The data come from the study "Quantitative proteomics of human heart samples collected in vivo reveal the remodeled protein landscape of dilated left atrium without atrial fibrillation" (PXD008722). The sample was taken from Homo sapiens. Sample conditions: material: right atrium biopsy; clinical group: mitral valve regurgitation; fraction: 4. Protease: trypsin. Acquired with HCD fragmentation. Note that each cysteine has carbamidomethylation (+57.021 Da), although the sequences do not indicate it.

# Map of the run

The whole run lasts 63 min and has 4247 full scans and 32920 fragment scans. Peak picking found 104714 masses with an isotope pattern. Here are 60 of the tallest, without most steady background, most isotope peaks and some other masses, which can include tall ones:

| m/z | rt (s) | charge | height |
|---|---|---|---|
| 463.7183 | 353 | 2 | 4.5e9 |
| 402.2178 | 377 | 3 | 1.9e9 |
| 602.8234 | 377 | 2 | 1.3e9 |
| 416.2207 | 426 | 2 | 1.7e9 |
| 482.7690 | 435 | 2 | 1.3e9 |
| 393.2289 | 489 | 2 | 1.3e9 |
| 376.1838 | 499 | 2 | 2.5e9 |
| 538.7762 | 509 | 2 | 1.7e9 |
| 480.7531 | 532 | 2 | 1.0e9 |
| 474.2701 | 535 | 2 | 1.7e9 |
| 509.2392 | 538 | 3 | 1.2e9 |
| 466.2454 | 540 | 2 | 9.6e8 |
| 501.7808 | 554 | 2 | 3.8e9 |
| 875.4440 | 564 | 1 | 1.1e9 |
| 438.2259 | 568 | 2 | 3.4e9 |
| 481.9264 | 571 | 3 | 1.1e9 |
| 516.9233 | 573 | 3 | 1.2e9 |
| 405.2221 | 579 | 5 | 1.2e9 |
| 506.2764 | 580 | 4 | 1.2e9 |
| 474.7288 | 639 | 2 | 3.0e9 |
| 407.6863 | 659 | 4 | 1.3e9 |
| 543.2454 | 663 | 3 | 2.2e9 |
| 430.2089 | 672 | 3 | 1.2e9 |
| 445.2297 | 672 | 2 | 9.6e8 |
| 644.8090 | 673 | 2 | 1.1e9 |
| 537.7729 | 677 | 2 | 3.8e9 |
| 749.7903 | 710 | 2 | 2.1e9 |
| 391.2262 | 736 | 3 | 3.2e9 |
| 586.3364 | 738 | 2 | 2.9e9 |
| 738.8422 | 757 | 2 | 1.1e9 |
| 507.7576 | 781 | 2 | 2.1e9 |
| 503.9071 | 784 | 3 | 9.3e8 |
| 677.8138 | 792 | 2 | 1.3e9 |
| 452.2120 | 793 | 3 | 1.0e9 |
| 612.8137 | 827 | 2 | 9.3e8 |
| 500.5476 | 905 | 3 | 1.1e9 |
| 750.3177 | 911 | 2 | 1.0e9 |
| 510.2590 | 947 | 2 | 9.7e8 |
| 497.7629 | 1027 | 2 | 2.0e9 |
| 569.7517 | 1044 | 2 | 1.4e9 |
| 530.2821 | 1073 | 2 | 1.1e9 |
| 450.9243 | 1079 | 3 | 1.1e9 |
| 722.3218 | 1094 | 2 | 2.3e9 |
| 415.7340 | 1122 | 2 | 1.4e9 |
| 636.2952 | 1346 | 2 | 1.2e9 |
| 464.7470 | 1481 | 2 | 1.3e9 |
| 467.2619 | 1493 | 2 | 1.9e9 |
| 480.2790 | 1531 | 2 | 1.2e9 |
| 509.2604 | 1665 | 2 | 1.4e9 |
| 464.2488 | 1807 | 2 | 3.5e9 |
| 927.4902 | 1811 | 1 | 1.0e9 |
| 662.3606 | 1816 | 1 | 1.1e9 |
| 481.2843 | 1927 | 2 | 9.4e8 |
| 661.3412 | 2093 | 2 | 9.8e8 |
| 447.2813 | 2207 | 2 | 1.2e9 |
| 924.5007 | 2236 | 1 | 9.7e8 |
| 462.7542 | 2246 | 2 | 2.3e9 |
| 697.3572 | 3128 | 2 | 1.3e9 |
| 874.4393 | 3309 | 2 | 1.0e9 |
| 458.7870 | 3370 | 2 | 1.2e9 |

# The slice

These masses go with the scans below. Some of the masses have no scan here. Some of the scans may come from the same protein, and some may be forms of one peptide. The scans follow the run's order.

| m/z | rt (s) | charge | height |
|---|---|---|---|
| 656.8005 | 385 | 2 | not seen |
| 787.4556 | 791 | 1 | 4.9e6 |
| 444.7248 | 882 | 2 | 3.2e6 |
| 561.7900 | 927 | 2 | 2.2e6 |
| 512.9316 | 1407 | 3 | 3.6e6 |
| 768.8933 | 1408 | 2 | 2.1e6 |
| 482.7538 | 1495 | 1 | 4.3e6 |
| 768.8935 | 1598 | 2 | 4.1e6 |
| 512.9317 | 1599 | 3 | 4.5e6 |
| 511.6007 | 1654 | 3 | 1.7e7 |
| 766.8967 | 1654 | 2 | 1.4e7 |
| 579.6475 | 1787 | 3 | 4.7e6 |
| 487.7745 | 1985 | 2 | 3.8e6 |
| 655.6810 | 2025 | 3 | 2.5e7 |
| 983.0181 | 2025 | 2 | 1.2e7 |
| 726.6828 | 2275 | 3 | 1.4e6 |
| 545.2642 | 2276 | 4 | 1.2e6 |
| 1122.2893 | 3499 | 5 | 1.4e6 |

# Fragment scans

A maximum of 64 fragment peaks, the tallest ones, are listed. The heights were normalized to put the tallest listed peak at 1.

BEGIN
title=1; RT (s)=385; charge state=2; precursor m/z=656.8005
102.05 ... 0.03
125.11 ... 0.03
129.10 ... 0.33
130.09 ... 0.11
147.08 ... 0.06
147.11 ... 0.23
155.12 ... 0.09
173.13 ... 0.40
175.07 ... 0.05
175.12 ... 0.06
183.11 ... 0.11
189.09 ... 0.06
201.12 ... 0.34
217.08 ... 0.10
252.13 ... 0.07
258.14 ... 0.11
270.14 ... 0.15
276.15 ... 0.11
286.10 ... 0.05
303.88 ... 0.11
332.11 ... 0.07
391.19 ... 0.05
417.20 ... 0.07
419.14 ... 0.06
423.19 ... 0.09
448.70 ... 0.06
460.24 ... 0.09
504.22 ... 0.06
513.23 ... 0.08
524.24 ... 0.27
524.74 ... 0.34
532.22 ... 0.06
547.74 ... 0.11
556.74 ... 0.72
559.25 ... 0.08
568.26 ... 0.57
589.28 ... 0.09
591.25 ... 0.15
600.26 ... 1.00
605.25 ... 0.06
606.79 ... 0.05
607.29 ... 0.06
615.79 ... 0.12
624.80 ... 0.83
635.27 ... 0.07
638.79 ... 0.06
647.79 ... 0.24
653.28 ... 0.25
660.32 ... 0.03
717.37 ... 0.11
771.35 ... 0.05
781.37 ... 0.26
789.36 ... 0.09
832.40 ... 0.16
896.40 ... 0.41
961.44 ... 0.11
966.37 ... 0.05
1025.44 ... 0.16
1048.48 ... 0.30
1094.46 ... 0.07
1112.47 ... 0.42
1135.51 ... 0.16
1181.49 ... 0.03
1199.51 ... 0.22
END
Fragment ions:
- y1 +K, 147.11
- y2 +E, 276.15
- y3 +M(ox), 423.19
- y4 +T, 524.24
- y5 +E, 653.28
- y6 +K, 781.37
- y6(2+), 391.19
- y7 +D, 896.40
- y7(2+), 448.70
- y8 +E, 1025.44
- y8(2+), 513.23
- y9 +S, 1112.47
- y9(2+), 556.74
- y10 +S, 1199.51
- y10(2+), 600.26
- b2 +LS, 201.12
- b4 +SE, 417.20
- b5 +D, 532.22
- b6 +K, 660.32
- b7 +E, 789.36
- y1-H2O, 129.10
- y1-NH3, 130.09
- y2-H2O, 258.14
- y4-CH4SO, 460.24
- y5-CH4SO, 589.28
- y5-H2O, 635.27
- y6-CH4SO, 717.37
- y7-CH4SO, 832.40
- y8-CH4SO, 961.44
- y8-H2O(2+), 504.22
- y9-CH4SO, 1048.48
- y9-H2O, 1094.46
- y9-CH4SO(2+), 524.74
- y9-H2O(2+), 547.74
- y10-CH4SO, 1135.51
- y10-H2O, 1181.49
- y10-CH4SO(2+), 568.26
- y10-H2O(2+), 591.25
- b2-H2O, 183.11
- b3-H2O, 270.14
- b7-H2O, 771.35
- a2, 173.13
- precursor-CH4SO(2+), 624.80
- precursor-H2O(2+), 647.79
- internal SS-CO, 147.08
- internal SS, 175.07
- internal SE-CO, 189.09
- internal SE, 217.08
- internal SED, 332.11
- internal SSED, 419.14
- E immonium, 102.05
Suggested sequence: LSSEDKETM(ox)EK
Confidence in the match: high, 99%
Protein: Endoplasmic reticulum chaperone BiP (HSPA5, P11021)

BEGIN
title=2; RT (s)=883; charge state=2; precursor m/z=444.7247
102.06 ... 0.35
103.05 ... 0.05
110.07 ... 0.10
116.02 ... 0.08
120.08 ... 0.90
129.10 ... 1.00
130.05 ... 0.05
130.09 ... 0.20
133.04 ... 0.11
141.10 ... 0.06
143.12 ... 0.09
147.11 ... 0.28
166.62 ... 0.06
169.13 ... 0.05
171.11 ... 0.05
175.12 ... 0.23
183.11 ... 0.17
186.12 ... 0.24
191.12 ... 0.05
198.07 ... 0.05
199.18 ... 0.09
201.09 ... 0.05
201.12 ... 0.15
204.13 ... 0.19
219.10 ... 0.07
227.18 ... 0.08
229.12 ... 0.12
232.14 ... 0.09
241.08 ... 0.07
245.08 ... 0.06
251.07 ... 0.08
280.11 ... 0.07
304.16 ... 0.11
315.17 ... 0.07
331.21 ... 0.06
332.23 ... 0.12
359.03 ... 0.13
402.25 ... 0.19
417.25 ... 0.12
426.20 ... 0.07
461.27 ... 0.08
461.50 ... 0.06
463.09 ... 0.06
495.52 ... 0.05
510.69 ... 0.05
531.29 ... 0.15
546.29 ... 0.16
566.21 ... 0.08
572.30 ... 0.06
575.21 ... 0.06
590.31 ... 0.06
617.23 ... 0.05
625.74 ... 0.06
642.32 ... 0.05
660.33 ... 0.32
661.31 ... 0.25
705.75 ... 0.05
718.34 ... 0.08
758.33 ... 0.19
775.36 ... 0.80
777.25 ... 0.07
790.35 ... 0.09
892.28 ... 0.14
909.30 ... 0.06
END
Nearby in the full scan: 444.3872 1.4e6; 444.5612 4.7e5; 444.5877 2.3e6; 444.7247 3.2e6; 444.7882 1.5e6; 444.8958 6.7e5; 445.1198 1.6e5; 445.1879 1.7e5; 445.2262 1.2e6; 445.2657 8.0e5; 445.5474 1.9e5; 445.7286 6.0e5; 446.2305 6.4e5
Fragment ions:
- y1 +R, 175.12
- y2 +G, 232.14
- y3 +V, 331.21
- y4 +A, 402.25
- y5 +E, 531.29
- y6 +E, 660.33
- y7 +D, 775.36
- b2 +LD, 229.12
- y6-H2O, 642.32
- y7-NH3, 758.33
- a2, 201.12
- E immonium, 102.06
Suggested sequence: LDEEAVGR
Confidence in the match: high, 99%
Protein: Microtubule-associated serine/threonine-protein kinase 2 (MAST2, Q6P0Q8)

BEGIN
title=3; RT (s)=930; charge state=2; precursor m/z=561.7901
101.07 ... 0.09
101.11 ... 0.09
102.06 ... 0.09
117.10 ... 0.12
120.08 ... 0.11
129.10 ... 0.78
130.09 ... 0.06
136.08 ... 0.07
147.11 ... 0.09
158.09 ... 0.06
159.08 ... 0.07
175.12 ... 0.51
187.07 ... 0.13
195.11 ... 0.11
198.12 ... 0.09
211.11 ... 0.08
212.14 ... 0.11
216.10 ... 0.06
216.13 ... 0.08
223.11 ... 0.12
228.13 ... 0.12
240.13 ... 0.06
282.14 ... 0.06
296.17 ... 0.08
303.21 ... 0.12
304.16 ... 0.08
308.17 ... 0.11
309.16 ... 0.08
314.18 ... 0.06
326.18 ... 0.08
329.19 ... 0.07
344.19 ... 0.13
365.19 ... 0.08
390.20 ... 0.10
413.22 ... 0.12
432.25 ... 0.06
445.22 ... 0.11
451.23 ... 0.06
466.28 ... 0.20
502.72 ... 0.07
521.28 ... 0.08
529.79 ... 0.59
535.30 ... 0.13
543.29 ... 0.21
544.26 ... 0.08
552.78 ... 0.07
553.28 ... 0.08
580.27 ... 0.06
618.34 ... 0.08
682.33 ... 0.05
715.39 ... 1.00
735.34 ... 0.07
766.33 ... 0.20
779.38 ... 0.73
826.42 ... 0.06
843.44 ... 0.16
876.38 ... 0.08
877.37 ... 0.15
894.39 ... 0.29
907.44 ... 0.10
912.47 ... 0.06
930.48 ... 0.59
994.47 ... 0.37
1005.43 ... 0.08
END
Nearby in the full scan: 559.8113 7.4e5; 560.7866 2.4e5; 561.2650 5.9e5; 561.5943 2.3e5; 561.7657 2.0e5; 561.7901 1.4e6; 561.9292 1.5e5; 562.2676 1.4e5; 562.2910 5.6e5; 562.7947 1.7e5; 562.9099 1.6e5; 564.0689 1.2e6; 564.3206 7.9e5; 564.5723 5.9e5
Fragment ions:
- y1 +R, 175.12
- y2 +W(kyn), 365.19
- y4 +GL, 535.30
- y5 +M(ox), 682.33
- y6 +P, 779.38
- y6(2+), 390.20
- y7 +Q, 907.44
- y8 +S, 994.47
- b2 +KS, 216.13
- b3 +Q, 344.19
- y1-NH3, 158.09
- y5-CH4SO, 618.34
- y6-CH4SO, 715.39
- y7-CH4SO, 843.44
- y8-CH4SO, 930.48
- b2-H2O, 198.12
- b3-H2O, 326.18
- a1, 101.11
- precursor-CH4SO(2+), 529.79
- precursor-H2O(2+), 552.78
- precursor-NH3(2+), 553.28
- Q immonium, 101.07
Suggested sequence: KSQPM(ox)GLW(kyn)R
Confidence in the match: fairly high, 90%
Protein: Zinc-alpha-2-glycoprotein (AZGP1, P25311)

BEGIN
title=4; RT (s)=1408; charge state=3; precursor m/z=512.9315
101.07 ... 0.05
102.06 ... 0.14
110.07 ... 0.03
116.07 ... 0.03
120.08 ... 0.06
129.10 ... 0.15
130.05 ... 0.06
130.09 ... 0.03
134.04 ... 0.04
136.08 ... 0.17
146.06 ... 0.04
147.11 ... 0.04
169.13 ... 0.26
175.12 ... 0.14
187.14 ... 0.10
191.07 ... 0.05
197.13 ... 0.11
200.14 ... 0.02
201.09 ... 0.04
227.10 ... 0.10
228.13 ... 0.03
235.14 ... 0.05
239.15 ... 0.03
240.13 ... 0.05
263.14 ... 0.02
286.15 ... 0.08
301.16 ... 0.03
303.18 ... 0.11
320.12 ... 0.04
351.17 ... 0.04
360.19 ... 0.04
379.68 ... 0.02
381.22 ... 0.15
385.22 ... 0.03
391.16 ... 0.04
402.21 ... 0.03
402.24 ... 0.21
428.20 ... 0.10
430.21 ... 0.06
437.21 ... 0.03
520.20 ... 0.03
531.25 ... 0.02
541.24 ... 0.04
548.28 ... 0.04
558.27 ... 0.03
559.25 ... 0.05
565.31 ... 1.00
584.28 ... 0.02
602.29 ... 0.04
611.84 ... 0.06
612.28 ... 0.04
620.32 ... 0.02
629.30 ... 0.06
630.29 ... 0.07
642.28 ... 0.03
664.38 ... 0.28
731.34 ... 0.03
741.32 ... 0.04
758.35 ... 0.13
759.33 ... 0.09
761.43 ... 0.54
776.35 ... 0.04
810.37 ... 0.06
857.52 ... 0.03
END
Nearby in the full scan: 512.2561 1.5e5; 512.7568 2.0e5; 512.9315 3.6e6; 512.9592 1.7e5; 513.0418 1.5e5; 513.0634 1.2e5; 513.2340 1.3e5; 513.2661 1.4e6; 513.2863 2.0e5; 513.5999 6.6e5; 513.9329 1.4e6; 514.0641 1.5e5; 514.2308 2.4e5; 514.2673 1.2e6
Fragment ions:
- y1 +R, 175.12
- y2 +Q, 303.18
- y3 +V, 402.24
- y4 +Y, 565.31
- y5 +V, 664.38
- y6 +P, 761.43
- y6(2+), 381.22
- b6, 776.35
- b7(2+) +P, 437.21
- y2-NH3, 286.15
- y3-NH3, 385.22
- y4-NH3, 548.28
- b2-H2O, 239.15
- b2-NH3, 240.13
- b2-H2O(2+), 120.08
- b3-NH3, 430.21
- b4-H2O, 558.27
- b4-NH3, 559.25
- b5-H2O, 629.30
- b5-NH3, 630.29
- b6-H2O, 758.35
- b6-NH3, 759.33
- b6-H2O(2+), 379.68
- b7-H2O(2+), 428.20
- a1, 101.07
- internal PV-CO, 169.13
- internal PV, 197.13
- internal VQ-CO, 200.14
- internal EA, 201.09
- internal EP, 227.10
- internal VQ, 228.13
- internal VY-CO, 235.14
- internal VY, 263.14
- internal W(kyn)E, 320.12
- internal PVY, 360.19
- internal W(kyn)EA, 391.16
- internal W(kyn)EAE, 520.20
- E immonium, 102.06
- Y immonium, 136.08
Suggested sequence: QKW(kyn)EAEPVYVQR
Confidence in the match: fairly high, 90%
Protein: Zinc-alpha-2-glycoprotein (AZGP1, P25311)

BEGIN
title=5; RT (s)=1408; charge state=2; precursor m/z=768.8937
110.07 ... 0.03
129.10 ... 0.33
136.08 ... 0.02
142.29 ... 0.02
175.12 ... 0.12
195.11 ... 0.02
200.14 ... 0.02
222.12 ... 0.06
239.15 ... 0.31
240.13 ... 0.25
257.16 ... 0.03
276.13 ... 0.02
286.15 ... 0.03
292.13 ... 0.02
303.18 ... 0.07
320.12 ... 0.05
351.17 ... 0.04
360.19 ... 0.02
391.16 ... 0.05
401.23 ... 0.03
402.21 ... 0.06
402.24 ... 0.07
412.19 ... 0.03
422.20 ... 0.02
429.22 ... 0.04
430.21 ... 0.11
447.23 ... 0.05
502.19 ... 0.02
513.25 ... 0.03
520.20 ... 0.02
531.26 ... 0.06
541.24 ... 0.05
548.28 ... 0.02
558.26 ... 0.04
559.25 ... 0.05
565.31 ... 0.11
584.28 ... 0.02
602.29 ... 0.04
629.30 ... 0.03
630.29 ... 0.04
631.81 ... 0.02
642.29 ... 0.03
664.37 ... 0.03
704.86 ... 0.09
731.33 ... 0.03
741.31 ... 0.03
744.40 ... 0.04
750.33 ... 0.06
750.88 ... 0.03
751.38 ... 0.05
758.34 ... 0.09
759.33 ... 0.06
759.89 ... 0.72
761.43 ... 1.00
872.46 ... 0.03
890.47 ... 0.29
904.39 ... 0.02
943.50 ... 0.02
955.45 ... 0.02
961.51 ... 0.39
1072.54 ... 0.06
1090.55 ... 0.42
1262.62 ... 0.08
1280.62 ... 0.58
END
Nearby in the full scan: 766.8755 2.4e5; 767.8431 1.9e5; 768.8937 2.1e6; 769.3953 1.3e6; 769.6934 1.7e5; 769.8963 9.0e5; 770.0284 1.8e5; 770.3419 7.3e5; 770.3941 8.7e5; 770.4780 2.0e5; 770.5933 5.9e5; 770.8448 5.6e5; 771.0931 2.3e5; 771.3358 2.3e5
Same neutral mass as scan 4, in a different charge state and at about the same time. Shared peaks include scan 4's y1, y2, y3, y4, y5 and y6.
Fragment ions:
- y1 +R, 175.12
- y2 +Q, 303.18
- y3 +V, 402.24
- y4 +Y, 565.31
- y5 +V, 664.37
- y6 +P, 761.43
- y7 +E, 890.47
- y8 +A, 961.51
- y9 +E, 1090.55
- y10 +W(kyn), 1280.62
- y11(2+) +K, 704.86
- b2 +QK, 257.16
- b3 +W(kyn), 447.23
- y2-NH3, 286.15
- y4-NH3, 548.28
- y6-NH3, 744.40
- y7-H2O, 872.46
- y8-H2O, 943.50
- y9-H2O, 1072.54
- y10-H2O, 1262.62
- y10-H2O(2+), 631.81
- b2-H2O, 239.15
- b2-NH3, 240.13
- b3-H2O, 429.22
- b3-NH3, 430.21
- b4-H2O, 558.26
- b4-NH3, 559.25
- b5-H2O, 629.30
- b5-NH3, 630.29
- b6-H2O, 758.34
- b6-NH3, 759.33
- b8-NH3, 955.45
- precursor-H2O(2+), 759.89
- internal W(kyn)E-CO, 292.13
- internal W(kyn)E, 320.12
- internal PVY, 360.19
- internal W(kyn)EA, 391.16
- internal W(kyn)EAE, 520.20
- Y immonium, 136.08
Suggested sequence: QKW(kyn)EAEPVYVQR
Confidence in the match: fairly high, 90%
Protein: Zinc-alpha-2-glycoprotein (AZGP1, P25311)

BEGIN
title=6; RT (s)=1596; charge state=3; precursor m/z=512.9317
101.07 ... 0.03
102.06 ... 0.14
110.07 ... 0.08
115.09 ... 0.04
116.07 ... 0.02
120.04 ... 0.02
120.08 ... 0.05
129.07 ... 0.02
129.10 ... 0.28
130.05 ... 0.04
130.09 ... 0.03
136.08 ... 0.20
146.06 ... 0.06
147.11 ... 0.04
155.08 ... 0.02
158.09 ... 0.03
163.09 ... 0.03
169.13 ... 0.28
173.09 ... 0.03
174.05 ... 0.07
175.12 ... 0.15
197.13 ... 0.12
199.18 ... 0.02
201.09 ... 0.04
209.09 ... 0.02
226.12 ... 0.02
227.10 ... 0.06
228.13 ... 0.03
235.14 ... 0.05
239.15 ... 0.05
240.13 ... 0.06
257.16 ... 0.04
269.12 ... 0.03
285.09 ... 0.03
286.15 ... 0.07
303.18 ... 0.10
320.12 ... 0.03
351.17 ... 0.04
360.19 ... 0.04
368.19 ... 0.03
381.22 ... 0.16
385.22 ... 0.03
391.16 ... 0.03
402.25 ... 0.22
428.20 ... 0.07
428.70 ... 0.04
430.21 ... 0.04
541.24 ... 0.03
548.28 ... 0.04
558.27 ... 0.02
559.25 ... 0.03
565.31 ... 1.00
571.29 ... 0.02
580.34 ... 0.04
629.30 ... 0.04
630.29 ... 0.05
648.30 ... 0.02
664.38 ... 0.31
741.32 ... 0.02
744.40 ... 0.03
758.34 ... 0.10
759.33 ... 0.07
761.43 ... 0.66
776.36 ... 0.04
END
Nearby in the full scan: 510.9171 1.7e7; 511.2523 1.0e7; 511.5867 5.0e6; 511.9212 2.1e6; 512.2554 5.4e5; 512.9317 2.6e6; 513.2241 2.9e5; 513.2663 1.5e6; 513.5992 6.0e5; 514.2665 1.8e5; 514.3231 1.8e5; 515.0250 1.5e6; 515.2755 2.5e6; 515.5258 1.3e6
The same neutral mass as scan 5, at another charge, but 3 min later. Recurring here: scan 5's b2, y1, y2, y3, y4, y5 and y6.
Fragment ions:
- y1 +R, 175.12
- y2 +Q, 303.18
- y3 +V, 402.25
- y4 +Y, 565.31
- y5 +V, 664.38
- y6 +P, 761.43
- y6(2+), 381.22
- b2 +QK, 257.16
- b6, 776.36
- y1-NH3, 158.09
- y2-NH3, 286.15
- y3-NH3, 385.22
- y4-NH3, 548.28
- y6-NH3, 744.40
- b2-H2O, 239.15
- b2-NH3, 240.13
- b2-H2O(2+), 120.08
- b3-NH3, 430.21
- b4-H2O, 558.27
- b4-NH3, 559.25
- b5-H2O, 629.30
- b5-NH3, 630.29
- b6-H2O, 758.34
- b6-NH3, 759.33
- b7-H2O(2+), 428.20
- b7-NH3(2+), 428.70
- a1, 101.07
- internal PV-CO, 169.13
- internal EA-CO, 173.09
- internal PV, 197.13
- internal EA, 201.09
- internal EP-H2O, 209.09
- internal EP, 227.10
- internal VQ, 228.13
- internal W(kyn)E, 320.12
- internal PVY, 360.19
- internal W(kyn)EA, 391.16
- E immonium, 102.06
- Y immonium, 136.08
Suggested sequence: QKW(kyn)EAEPVYVQR
Confidence in the match: fairly high, 90%
Protein: Zinc-alpha-2-glycoprotein (AZGP1, P25311)

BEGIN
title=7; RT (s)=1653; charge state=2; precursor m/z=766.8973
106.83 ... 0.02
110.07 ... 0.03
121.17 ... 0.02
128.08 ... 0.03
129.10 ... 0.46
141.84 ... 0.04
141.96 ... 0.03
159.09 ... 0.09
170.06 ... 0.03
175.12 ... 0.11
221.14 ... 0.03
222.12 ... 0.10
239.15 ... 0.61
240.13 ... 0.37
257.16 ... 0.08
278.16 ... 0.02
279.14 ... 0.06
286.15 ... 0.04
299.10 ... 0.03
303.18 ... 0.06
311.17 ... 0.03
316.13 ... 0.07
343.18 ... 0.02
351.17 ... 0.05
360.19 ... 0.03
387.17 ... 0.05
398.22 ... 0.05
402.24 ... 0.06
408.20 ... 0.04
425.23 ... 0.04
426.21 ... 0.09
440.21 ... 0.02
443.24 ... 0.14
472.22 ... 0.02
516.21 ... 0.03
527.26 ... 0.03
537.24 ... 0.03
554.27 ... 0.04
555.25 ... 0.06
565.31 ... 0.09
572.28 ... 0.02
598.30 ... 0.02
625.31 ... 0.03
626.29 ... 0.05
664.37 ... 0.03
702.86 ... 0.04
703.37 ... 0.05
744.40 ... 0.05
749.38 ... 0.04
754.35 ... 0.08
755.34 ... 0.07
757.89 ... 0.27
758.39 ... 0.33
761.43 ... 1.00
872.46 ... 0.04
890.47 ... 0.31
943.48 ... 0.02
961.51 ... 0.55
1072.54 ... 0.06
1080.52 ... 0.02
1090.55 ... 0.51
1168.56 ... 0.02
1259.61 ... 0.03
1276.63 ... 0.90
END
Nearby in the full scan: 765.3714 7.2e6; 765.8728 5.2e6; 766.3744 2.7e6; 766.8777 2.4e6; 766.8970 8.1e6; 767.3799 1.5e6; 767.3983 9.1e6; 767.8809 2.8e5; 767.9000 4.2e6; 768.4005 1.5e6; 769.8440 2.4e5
Compared with scan 4, this peptide measures about 3.99 Da lighter. The peaks in common include scan 4's y1, y2, y3, y4, y5 and y6.
Fragment ions:
- y1 +R, 175.12
- y2 +Q, 303.18
- y3 +V, 402.24
- y4 +Y, 565.31
- y5 +V, 664.37
- y6 +P, 761.43
- y7 +E, 890.47
- y8 +A, 961.51
- y9 +E, 1090.55
- y10 +W, 1276.63
- y11(2+) +K, 702.86
- b2 +QK, 257.16
- b3 +W, 443.24
- b4 +E, 572.28
- y2-NH3, 286.15
- y6-NH3, 744.40
- y7-H2O, 872.46
- y9-H2O, 1072.54
- y10-NH3, 1259.61
- b2-H2O, 239.15
- b2-NH3, 240.13
- b3-H2O, 425.23
- b3-NH3, 426.21
- b4-H2O, 554.27
- b4-NH3, 555.25
- b5-H2O, 625.31
- b5-NH3, 626.29
- b6-H2O, 754.35
- precursor-H2O(2+), 757.89
- internal WE, 316.13
- internal PVY, 360.19
- internal WEA, 387.17
- internal WEAE, 516.21
- W immonium, 159.09
- y11(2+) iso1, 703.37
- precursor-H2O(2+) iso1, 758.39
Suggested sequence: QKWEAEPVYVQR
Confidence in the match: high, 99%
Protein: Zinc-alpha-2-glycoprotein (AZGP1, P25311)

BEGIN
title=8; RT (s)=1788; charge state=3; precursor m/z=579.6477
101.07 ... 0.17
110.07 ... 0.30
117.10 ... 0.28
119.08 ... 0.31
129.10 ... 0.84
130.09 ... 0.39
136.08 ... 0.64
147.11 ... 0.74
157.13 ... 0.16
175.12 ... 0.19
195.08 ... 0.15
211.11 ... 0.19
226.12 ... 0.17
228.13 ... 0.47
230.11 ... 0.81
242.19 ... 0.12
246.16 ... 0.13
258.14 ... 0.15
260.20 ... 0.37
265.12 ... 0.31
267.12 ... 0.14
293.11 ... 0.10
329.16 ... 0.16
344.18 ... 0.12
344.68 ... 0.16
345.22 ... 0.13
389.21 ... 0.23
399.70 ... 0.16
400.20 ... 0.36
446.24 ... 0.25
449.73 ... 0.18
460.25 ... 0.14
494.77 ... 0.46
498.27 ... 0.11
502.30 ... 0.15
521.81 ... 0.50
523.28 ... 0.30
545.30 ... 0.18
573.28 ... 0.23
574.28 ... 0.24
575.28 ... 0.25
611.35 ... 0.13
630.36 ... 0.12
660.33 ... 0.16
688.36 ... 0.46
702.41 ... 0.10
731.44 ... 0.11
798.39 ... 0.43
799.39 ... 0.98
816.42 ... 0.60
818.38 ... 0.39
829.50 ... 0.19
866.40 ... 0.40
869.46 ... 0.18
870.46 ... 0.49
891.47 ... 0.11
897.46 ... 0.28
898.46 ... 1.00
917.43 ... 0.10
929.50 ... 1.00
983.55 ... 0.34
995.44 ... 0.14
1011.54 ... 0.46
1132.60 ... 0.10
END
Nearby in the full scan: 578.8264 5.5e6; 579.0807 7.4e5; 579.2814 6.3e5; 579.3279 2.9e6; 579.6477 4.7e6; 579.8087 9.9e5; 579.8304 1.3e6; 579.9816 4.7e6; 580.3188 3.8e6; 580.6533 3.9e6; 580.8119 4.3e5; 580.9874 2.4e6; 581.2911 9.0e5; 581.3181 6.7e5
Fragment ions: no assignments
Suggested sequence: no reliable match

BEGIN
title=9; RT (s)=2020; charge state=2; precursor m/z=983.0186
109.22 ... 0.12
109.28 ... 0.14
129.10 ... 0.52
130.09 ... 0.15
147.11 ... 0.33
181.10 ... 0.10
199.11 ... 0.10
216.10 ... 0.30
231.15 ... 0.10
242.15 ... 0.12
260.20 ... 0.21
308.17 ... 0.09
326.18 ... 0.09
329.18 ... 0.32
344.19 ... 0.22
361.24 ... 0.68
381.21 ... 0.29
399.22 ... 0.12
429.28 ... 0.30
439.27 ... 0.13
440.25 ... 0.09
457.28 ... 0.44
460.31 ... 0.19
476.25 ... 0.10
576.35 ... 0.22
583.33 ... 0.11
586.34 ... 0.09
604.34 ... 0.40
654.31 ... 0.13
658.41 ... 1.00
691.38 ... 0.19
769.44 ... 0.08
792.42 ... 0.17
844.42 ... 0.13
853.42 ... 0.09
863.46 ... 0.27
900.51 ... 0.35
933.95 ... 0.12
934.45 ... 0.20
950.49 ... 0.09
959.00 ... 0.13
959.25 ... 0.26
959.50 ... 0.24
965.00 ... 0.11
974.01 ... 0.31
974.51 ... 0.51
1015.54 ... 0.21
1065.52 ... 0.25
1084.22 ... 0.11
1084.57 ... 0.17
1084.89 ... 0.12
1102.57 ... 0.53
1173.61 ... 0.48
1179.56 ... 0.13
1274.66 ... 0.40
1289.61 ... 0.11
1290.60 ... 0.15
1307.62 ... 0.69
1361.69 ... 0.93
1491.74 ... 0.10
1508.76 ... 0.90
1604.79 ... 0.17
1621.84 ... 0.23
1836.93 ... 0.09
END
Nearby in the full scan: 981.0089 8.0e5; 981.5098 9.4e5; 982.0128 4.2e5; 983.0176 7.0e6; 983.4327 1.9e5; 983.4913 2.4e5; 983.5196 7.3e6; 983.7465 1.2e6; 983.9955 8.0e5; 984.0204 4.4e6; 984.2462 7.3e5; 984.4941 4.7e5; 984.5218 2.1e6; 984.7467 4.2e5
Fragment ions:
- y1 +K, 147.11
- y2 +I, 260.20
- y3 +T, 361.24
- y4 +V, 460.31
- y6 +PT, 658.41
- y8 +NQ, 900.51
- y9 +D, 1015.54
- y10 +S, 1102.57
- y11 +A, 1173.61
- y12 +T, 1274.66
- y13 +S, 1361.69
- y14 +F, 1508.76
- y15 +I, 1621.84
- y17 +SQ, 1836.93
- b3 +KSQ, 344.19
- b4 +I, 457.28
- b5 +F, 604.34
- b6 +S, 691.38
- b7 +T, 792.42
- b8 +A, 863.46
- b9 +S, 950.49
- b10 +D, 1065.52
- b11 +N, 1179.56
- b12 +Q, 1307.62
- b12(2+), 654.31
- b15 +PTV, 1604.79
- b16(2+) +T, 853.42
- y1-H2O, 129.10
- y1-NH3, 130.09
- y7-NH3, 769.44
- y10-H2O, 1084.57
- y14-NH3, 1491.74
- b2-NH3, 199.11
- b3-H2O, 326.18
- b4-H2O, 439.27
- b4-NH3, 440.25
- b5-H2O, 586.34
- b12-H2O, 1289.61
- b12-NH3, 1290.60
- b16-H2O(2+), 844.42
- a4, 429.28
- a5, 576.35
- precursor-H2O(2+), 974.01
- precursor-NH3(2+), 974.51
- internal SQ, 216.10
- internal QI, 242.15
- internal SQI, 329.18
- internal PTVT, 399.22
- internal SQIF, 476.25
Suggested sequence: KSQIFSTASDNQPTVTIK
Confidence in the match: high, 99%
Protein: Endoplasmic reticulum chaperone BiP (HSPA5, P11021)

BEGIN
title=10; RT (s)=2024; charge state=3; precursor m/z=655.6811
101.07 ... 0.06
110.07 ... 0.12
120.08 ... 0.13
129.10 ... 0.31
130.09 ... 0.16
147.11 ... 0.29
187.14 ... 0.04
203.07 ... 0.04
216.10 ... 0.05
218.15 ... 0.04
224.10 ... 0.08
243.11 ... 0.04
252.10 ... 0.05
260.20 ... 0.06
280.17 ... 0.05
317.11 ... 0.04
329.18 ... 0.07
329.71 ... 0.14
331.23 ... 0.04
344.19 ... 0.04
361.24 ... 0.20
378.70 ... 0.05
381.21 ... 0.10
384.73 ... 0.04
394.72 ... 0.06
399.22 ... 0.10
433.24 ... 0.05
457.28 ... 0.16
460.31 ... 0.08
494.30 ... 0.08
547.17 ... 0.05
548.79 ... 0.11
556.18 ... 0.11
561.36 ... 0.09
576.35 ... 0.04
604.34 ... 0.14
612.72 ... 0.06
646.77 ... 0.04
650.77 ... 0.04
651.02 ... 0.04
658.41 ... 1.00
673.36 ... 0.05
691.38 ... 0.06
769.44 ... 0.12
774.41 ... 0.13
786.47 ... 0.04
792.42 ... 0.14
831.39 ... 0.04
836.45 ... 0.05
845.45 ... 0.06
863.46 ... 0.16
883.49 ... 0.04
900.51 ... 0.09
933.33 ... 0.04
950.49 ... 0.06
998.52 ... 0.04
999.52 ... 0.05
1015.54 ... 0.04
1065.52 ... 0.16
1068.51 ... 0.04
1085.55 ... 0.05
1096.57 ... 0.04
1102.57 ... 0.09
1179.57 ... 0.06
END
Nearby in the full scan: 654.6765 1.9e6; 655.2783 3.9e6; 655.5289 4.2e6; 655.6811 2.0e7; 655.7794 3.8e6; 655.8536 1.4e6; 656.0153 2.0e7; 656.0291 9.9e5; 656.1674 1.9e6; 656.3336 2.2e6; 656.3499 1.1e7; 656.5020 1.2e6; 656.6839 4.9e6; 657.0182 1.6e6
Same neutral mass as scan 9, at another charge and at about the same time. Shared peaks include that scan's y1, y2, y3, y4, y6, y8, y9 and y10.
Fragment ions:
- y1 +K, 147.11
- y2 +I, 260.20
- y3 +T, 361.24
- y4 +V, 460.31
- y5 +T, 561.36
- y6 +P, 658.41
- y6(2+), 329.71
- y7 +Q, 786.47
- y8 +N, 900.51
- y9 +D, 1015.54
- y10 +S, 1102.57
- b3 +KSQ, 344.19
- b4 +I, 457.28
- b5 +F, 604.34
- b6 +S, 691.38
- b7 +T, 792.42
- b8 +A, 863.46
- b9 +S, 950.49
- b10 +D, 1065.52
- b11 +N, 1179.57
- y1-H2O, 129.10
- y1-NH3, 130.09
- y7-NH3, 769.44
- y7-H2O(2+), 384.73
- y8-NH3, 883.49
- y9-NH3, 998.52
- y10-NH3, 1085.55
- b6-H2O, 673.36
- b7-H2O, 774.41
- b8-H2O, 845.45
- a5, 576.35
- internal SD, 203.07
- internal SQ, 216.10
- internal NQ, 243.11
- internal SDN, 317.11
- internal SQI, 329.18
- internal PTVT, 399.22
- Q immonium, 101.07
- F immonium, 120.08
- y9-NH3 iso1, 999.52
Suggested sequence: KSQIFSTASDNQPTVTIK
Confidence in the match: high, 99%
Protein: Endoplasmic reticulum chaperone BiP (HSPA5, P11021)

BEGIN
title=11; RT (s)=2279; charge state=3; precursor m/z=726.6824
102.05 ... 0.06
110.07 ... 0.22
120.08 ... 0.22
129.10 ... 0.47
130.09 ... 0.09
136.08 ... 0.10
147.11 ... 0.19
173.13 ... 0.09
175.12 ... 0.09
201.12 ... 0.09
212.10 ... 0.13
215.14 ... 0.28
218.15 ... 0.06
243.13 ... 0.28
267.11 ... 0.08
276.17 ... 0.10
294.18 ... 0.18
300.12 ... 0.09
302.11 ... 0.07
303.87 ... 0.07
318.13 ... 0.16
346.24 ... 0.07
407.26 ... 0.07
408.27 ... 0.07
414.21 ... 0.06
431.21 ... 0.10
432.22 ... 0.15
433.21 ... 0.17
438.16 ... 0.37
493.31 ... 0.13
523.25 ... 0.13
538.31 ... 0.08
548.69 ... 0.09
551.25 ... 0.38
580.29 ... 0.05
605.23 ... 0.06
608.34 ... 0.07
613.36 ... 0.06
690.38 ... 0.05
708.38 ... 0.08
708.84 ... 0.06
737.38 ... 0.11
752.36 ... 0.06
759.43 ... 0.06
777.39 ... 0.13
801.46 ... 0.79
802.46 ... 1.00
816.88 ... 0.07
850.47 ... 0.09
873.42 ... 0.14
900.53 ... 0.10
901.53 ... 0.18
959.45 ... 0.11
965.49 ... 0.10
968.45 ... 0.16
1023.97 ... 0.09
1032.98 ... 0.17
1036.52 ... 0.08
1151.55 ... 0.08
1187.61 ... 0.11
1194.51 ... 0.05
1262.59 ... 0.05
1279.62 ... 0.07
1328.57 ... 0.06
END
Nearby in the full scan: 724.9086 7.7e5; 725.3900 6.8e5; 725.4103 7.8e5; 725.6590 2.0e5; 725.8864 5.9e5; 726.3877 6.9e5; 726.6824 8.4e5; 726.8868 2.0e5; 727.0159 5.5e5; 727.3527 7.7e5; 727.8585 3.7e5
Fragment ions:
- y1 +K, 147.11
- y2 +A, 218.15
- y3 +K, 346.24
- y4 +F, 493.31
- y5 +D, 608.34
- y6 +E, 737.38
- y7 +I, 850.47
- y8 +D, 965.49
- y9 +A, 1036.52
- y10 +D, 1151.55
- y11 +Q, 1279.62
- y12(2+) +H, 708.84
- y13(2+) +S, 752.36
- y14(2+) +E, 816.88
- y15(2+) +L, 873.42
- y16(2+) +W(kyn), 968.45
- y17(2+) +E, 1032.98
- b2 +IE, 243.13
- b3 +W(kyn), 433.21
- b11, 1328.57
- y1-H2O, 129.10
- y1-NH3, 130.09
- y2-NH3, 201.12
- y11-NH3, 1262.59
- y16-H2O(2+), 959.45
- y17-H2O(2+), 1023.97
- a2, 215.14
- E immonium, 102.05
- H immonium, 110.07
- F immonium, 120.08
Suggested sequence: IEW(kyn)LESHQDADIEDFKAK
Confidence in the match: fairly high, 90%
Protein: Endoplasmic reticulum chaperone BiP (HSPA5, P11021)

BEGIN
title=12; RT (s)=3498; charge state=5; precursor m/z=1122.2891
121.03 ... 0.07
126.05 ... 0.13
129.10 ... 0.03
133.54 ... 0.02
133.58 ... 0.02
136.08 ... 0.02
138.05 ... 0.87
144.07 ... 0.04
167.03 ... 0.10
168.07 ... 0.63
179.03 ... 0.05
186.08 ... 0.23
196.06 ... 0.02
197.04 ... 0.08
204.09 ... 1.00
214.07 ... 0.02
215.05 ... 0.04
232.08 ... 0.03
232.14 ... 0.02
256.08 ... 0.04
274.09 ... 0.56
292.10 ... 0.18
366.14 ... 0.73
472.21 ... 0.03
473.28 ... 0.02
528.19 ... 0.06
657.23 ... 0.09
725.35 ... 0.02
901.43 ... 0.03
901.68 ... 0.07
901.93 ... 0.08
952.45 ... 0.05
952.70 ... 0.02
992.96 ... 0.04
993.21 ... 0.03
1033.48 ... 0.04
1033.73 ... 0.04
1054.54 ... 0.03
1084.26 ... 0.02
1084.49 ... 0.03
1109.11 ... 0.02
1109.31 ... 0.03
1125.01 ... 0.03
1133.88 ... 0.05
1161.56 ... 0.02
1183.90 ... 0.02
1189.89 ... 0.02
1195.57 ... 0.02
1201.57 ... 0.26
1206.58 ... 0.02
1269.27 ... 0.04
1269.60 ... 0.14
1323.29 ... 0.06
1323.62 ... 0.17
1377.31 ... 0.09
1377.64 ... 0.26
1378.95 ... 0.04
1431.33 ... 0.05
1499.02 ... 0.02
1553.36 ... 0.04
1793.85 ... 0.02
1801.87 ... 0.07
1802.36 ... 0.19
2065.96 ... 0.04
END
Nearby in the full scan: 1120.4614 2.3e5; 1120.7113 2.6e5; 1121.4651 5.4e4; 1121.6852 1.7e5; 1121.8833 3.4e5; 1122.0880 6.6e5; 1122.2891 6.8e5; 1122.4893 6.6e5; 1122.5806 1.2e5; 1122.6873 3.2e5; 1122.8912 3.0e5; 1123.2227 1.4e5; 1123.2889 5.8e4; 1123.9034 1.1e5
Fragment ions:
- y2 +GR, 232.14
- y4 +LQ, 473.28
- y10, 1054.54
- y18, 2065.96
- y18(2+), 1033.48
- b4, 472.21
- b10, 1206.58
- b12(2+) +KD, 725.35
- HexNAc fragment, 138.05
- HexNAc fragment, 144.07
- HexNAc-2H2O, 168.07
- HexNAc-H2O, 186.08
- HexNAc, 204.09
- NeuAc-H2O, 274.09
- NeuAc, 292.10
- HexHexNAc, 366.14
- Hex2HexNAc, 528.19
- HexHexNAcNeuAc, 657.23
- Y1(4+), 901.43
- Y0(3+), 1133.88
- Y1(3+), 1201.57
- Y2(3+), 1269.27
- Y3(3+), 1323.29
- Y immonium, 136.08
- Y1(4+) iso1, 901.68
- Y1(4+) iso2, 901.93
- Y2(3+) iso1, 1269.60
- Y3(3+) iso1, 1323.62
Suggested sequence: AREDIFMETLKDIVEYYNDSNGSHVLQGR carrying about 2206 Da of N-glycan of unsettled composition, taking the precursor as the M+2 isotope peak
Confidence in the match: fairly high, 90%
Protein: Zinc-alpha-2-glycoprotein (AZGP1, P25311)

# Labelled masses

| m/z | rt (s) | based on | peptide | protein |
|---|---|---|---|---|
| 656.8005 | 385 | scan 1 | LSSEDKETM(ox)EK | HSPA5 |
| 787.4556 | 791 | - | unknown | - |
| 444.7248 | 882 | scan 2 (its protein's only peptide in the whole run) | LDEEAVGR | MAST2 (rests on one peptide) |
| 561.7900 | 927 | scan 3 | KSQPM(ox)GLW(kyn)R | AZGP1 |
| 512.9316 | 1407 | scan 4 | QKW(kyn)EAEPVYVQR | AZGP1 |
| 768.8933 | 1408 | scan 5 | QKW(kyn)EAEPVYVQR | AZGP1 |
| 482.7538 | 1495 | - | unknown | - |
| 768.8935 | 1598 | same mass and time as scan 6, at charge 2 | QKW(kyn)EAEPVYVQR | AZGP1 |
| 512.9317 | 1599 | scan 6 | QKW(kyn)EAEPVYVQR | AZGP1 |
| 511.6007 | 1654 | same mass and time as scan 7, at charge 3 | QKWEAEPVYVQR | AZGP1 |
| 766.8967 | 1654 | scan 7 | QKWEAEPVYVQR | AZGP1 |
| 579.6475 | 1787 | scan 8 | unknown | - |
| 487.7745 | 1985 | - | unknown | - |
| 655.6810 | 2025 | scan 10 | KSQIFSTASDNQPTVTIK | HSPA5 |
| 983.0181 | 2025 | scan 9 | KSQIFSTASDNQPTVTIK | HSPA5 |
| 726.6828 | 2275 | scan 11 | IEW(kyn)LESHQDADIEDFKAK | HSPA5 |
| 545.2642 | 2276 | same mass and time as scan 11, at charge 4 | IEW(kyn)LESHQDADIEDFKAK | HSPA5 |
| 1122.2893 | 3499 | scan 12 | AREDIFMETLKDIVEYYNDSNGSHVLQGR with an N-glycan of about 2206 Da, composition not settled, taking the precursor as the M+2 isotope peak | AZGP1 |

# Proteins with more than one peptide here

- Scans 1, 9, 10 and 11: 3 peptides of Endoplasmic reticulum chaperone BiP (HSPA5, P11021). These scans cover residues 447-464, 586-596 and 602-619 of its 654 residues.
- Scans 3, 4, 5, 6, 7 and 12: 3 peptides of Zinc-alpha-2-glycoprotein (AZGP1, P25311). These scans cover residues 67-75, 92-120 and 166-177 of its 298 residues.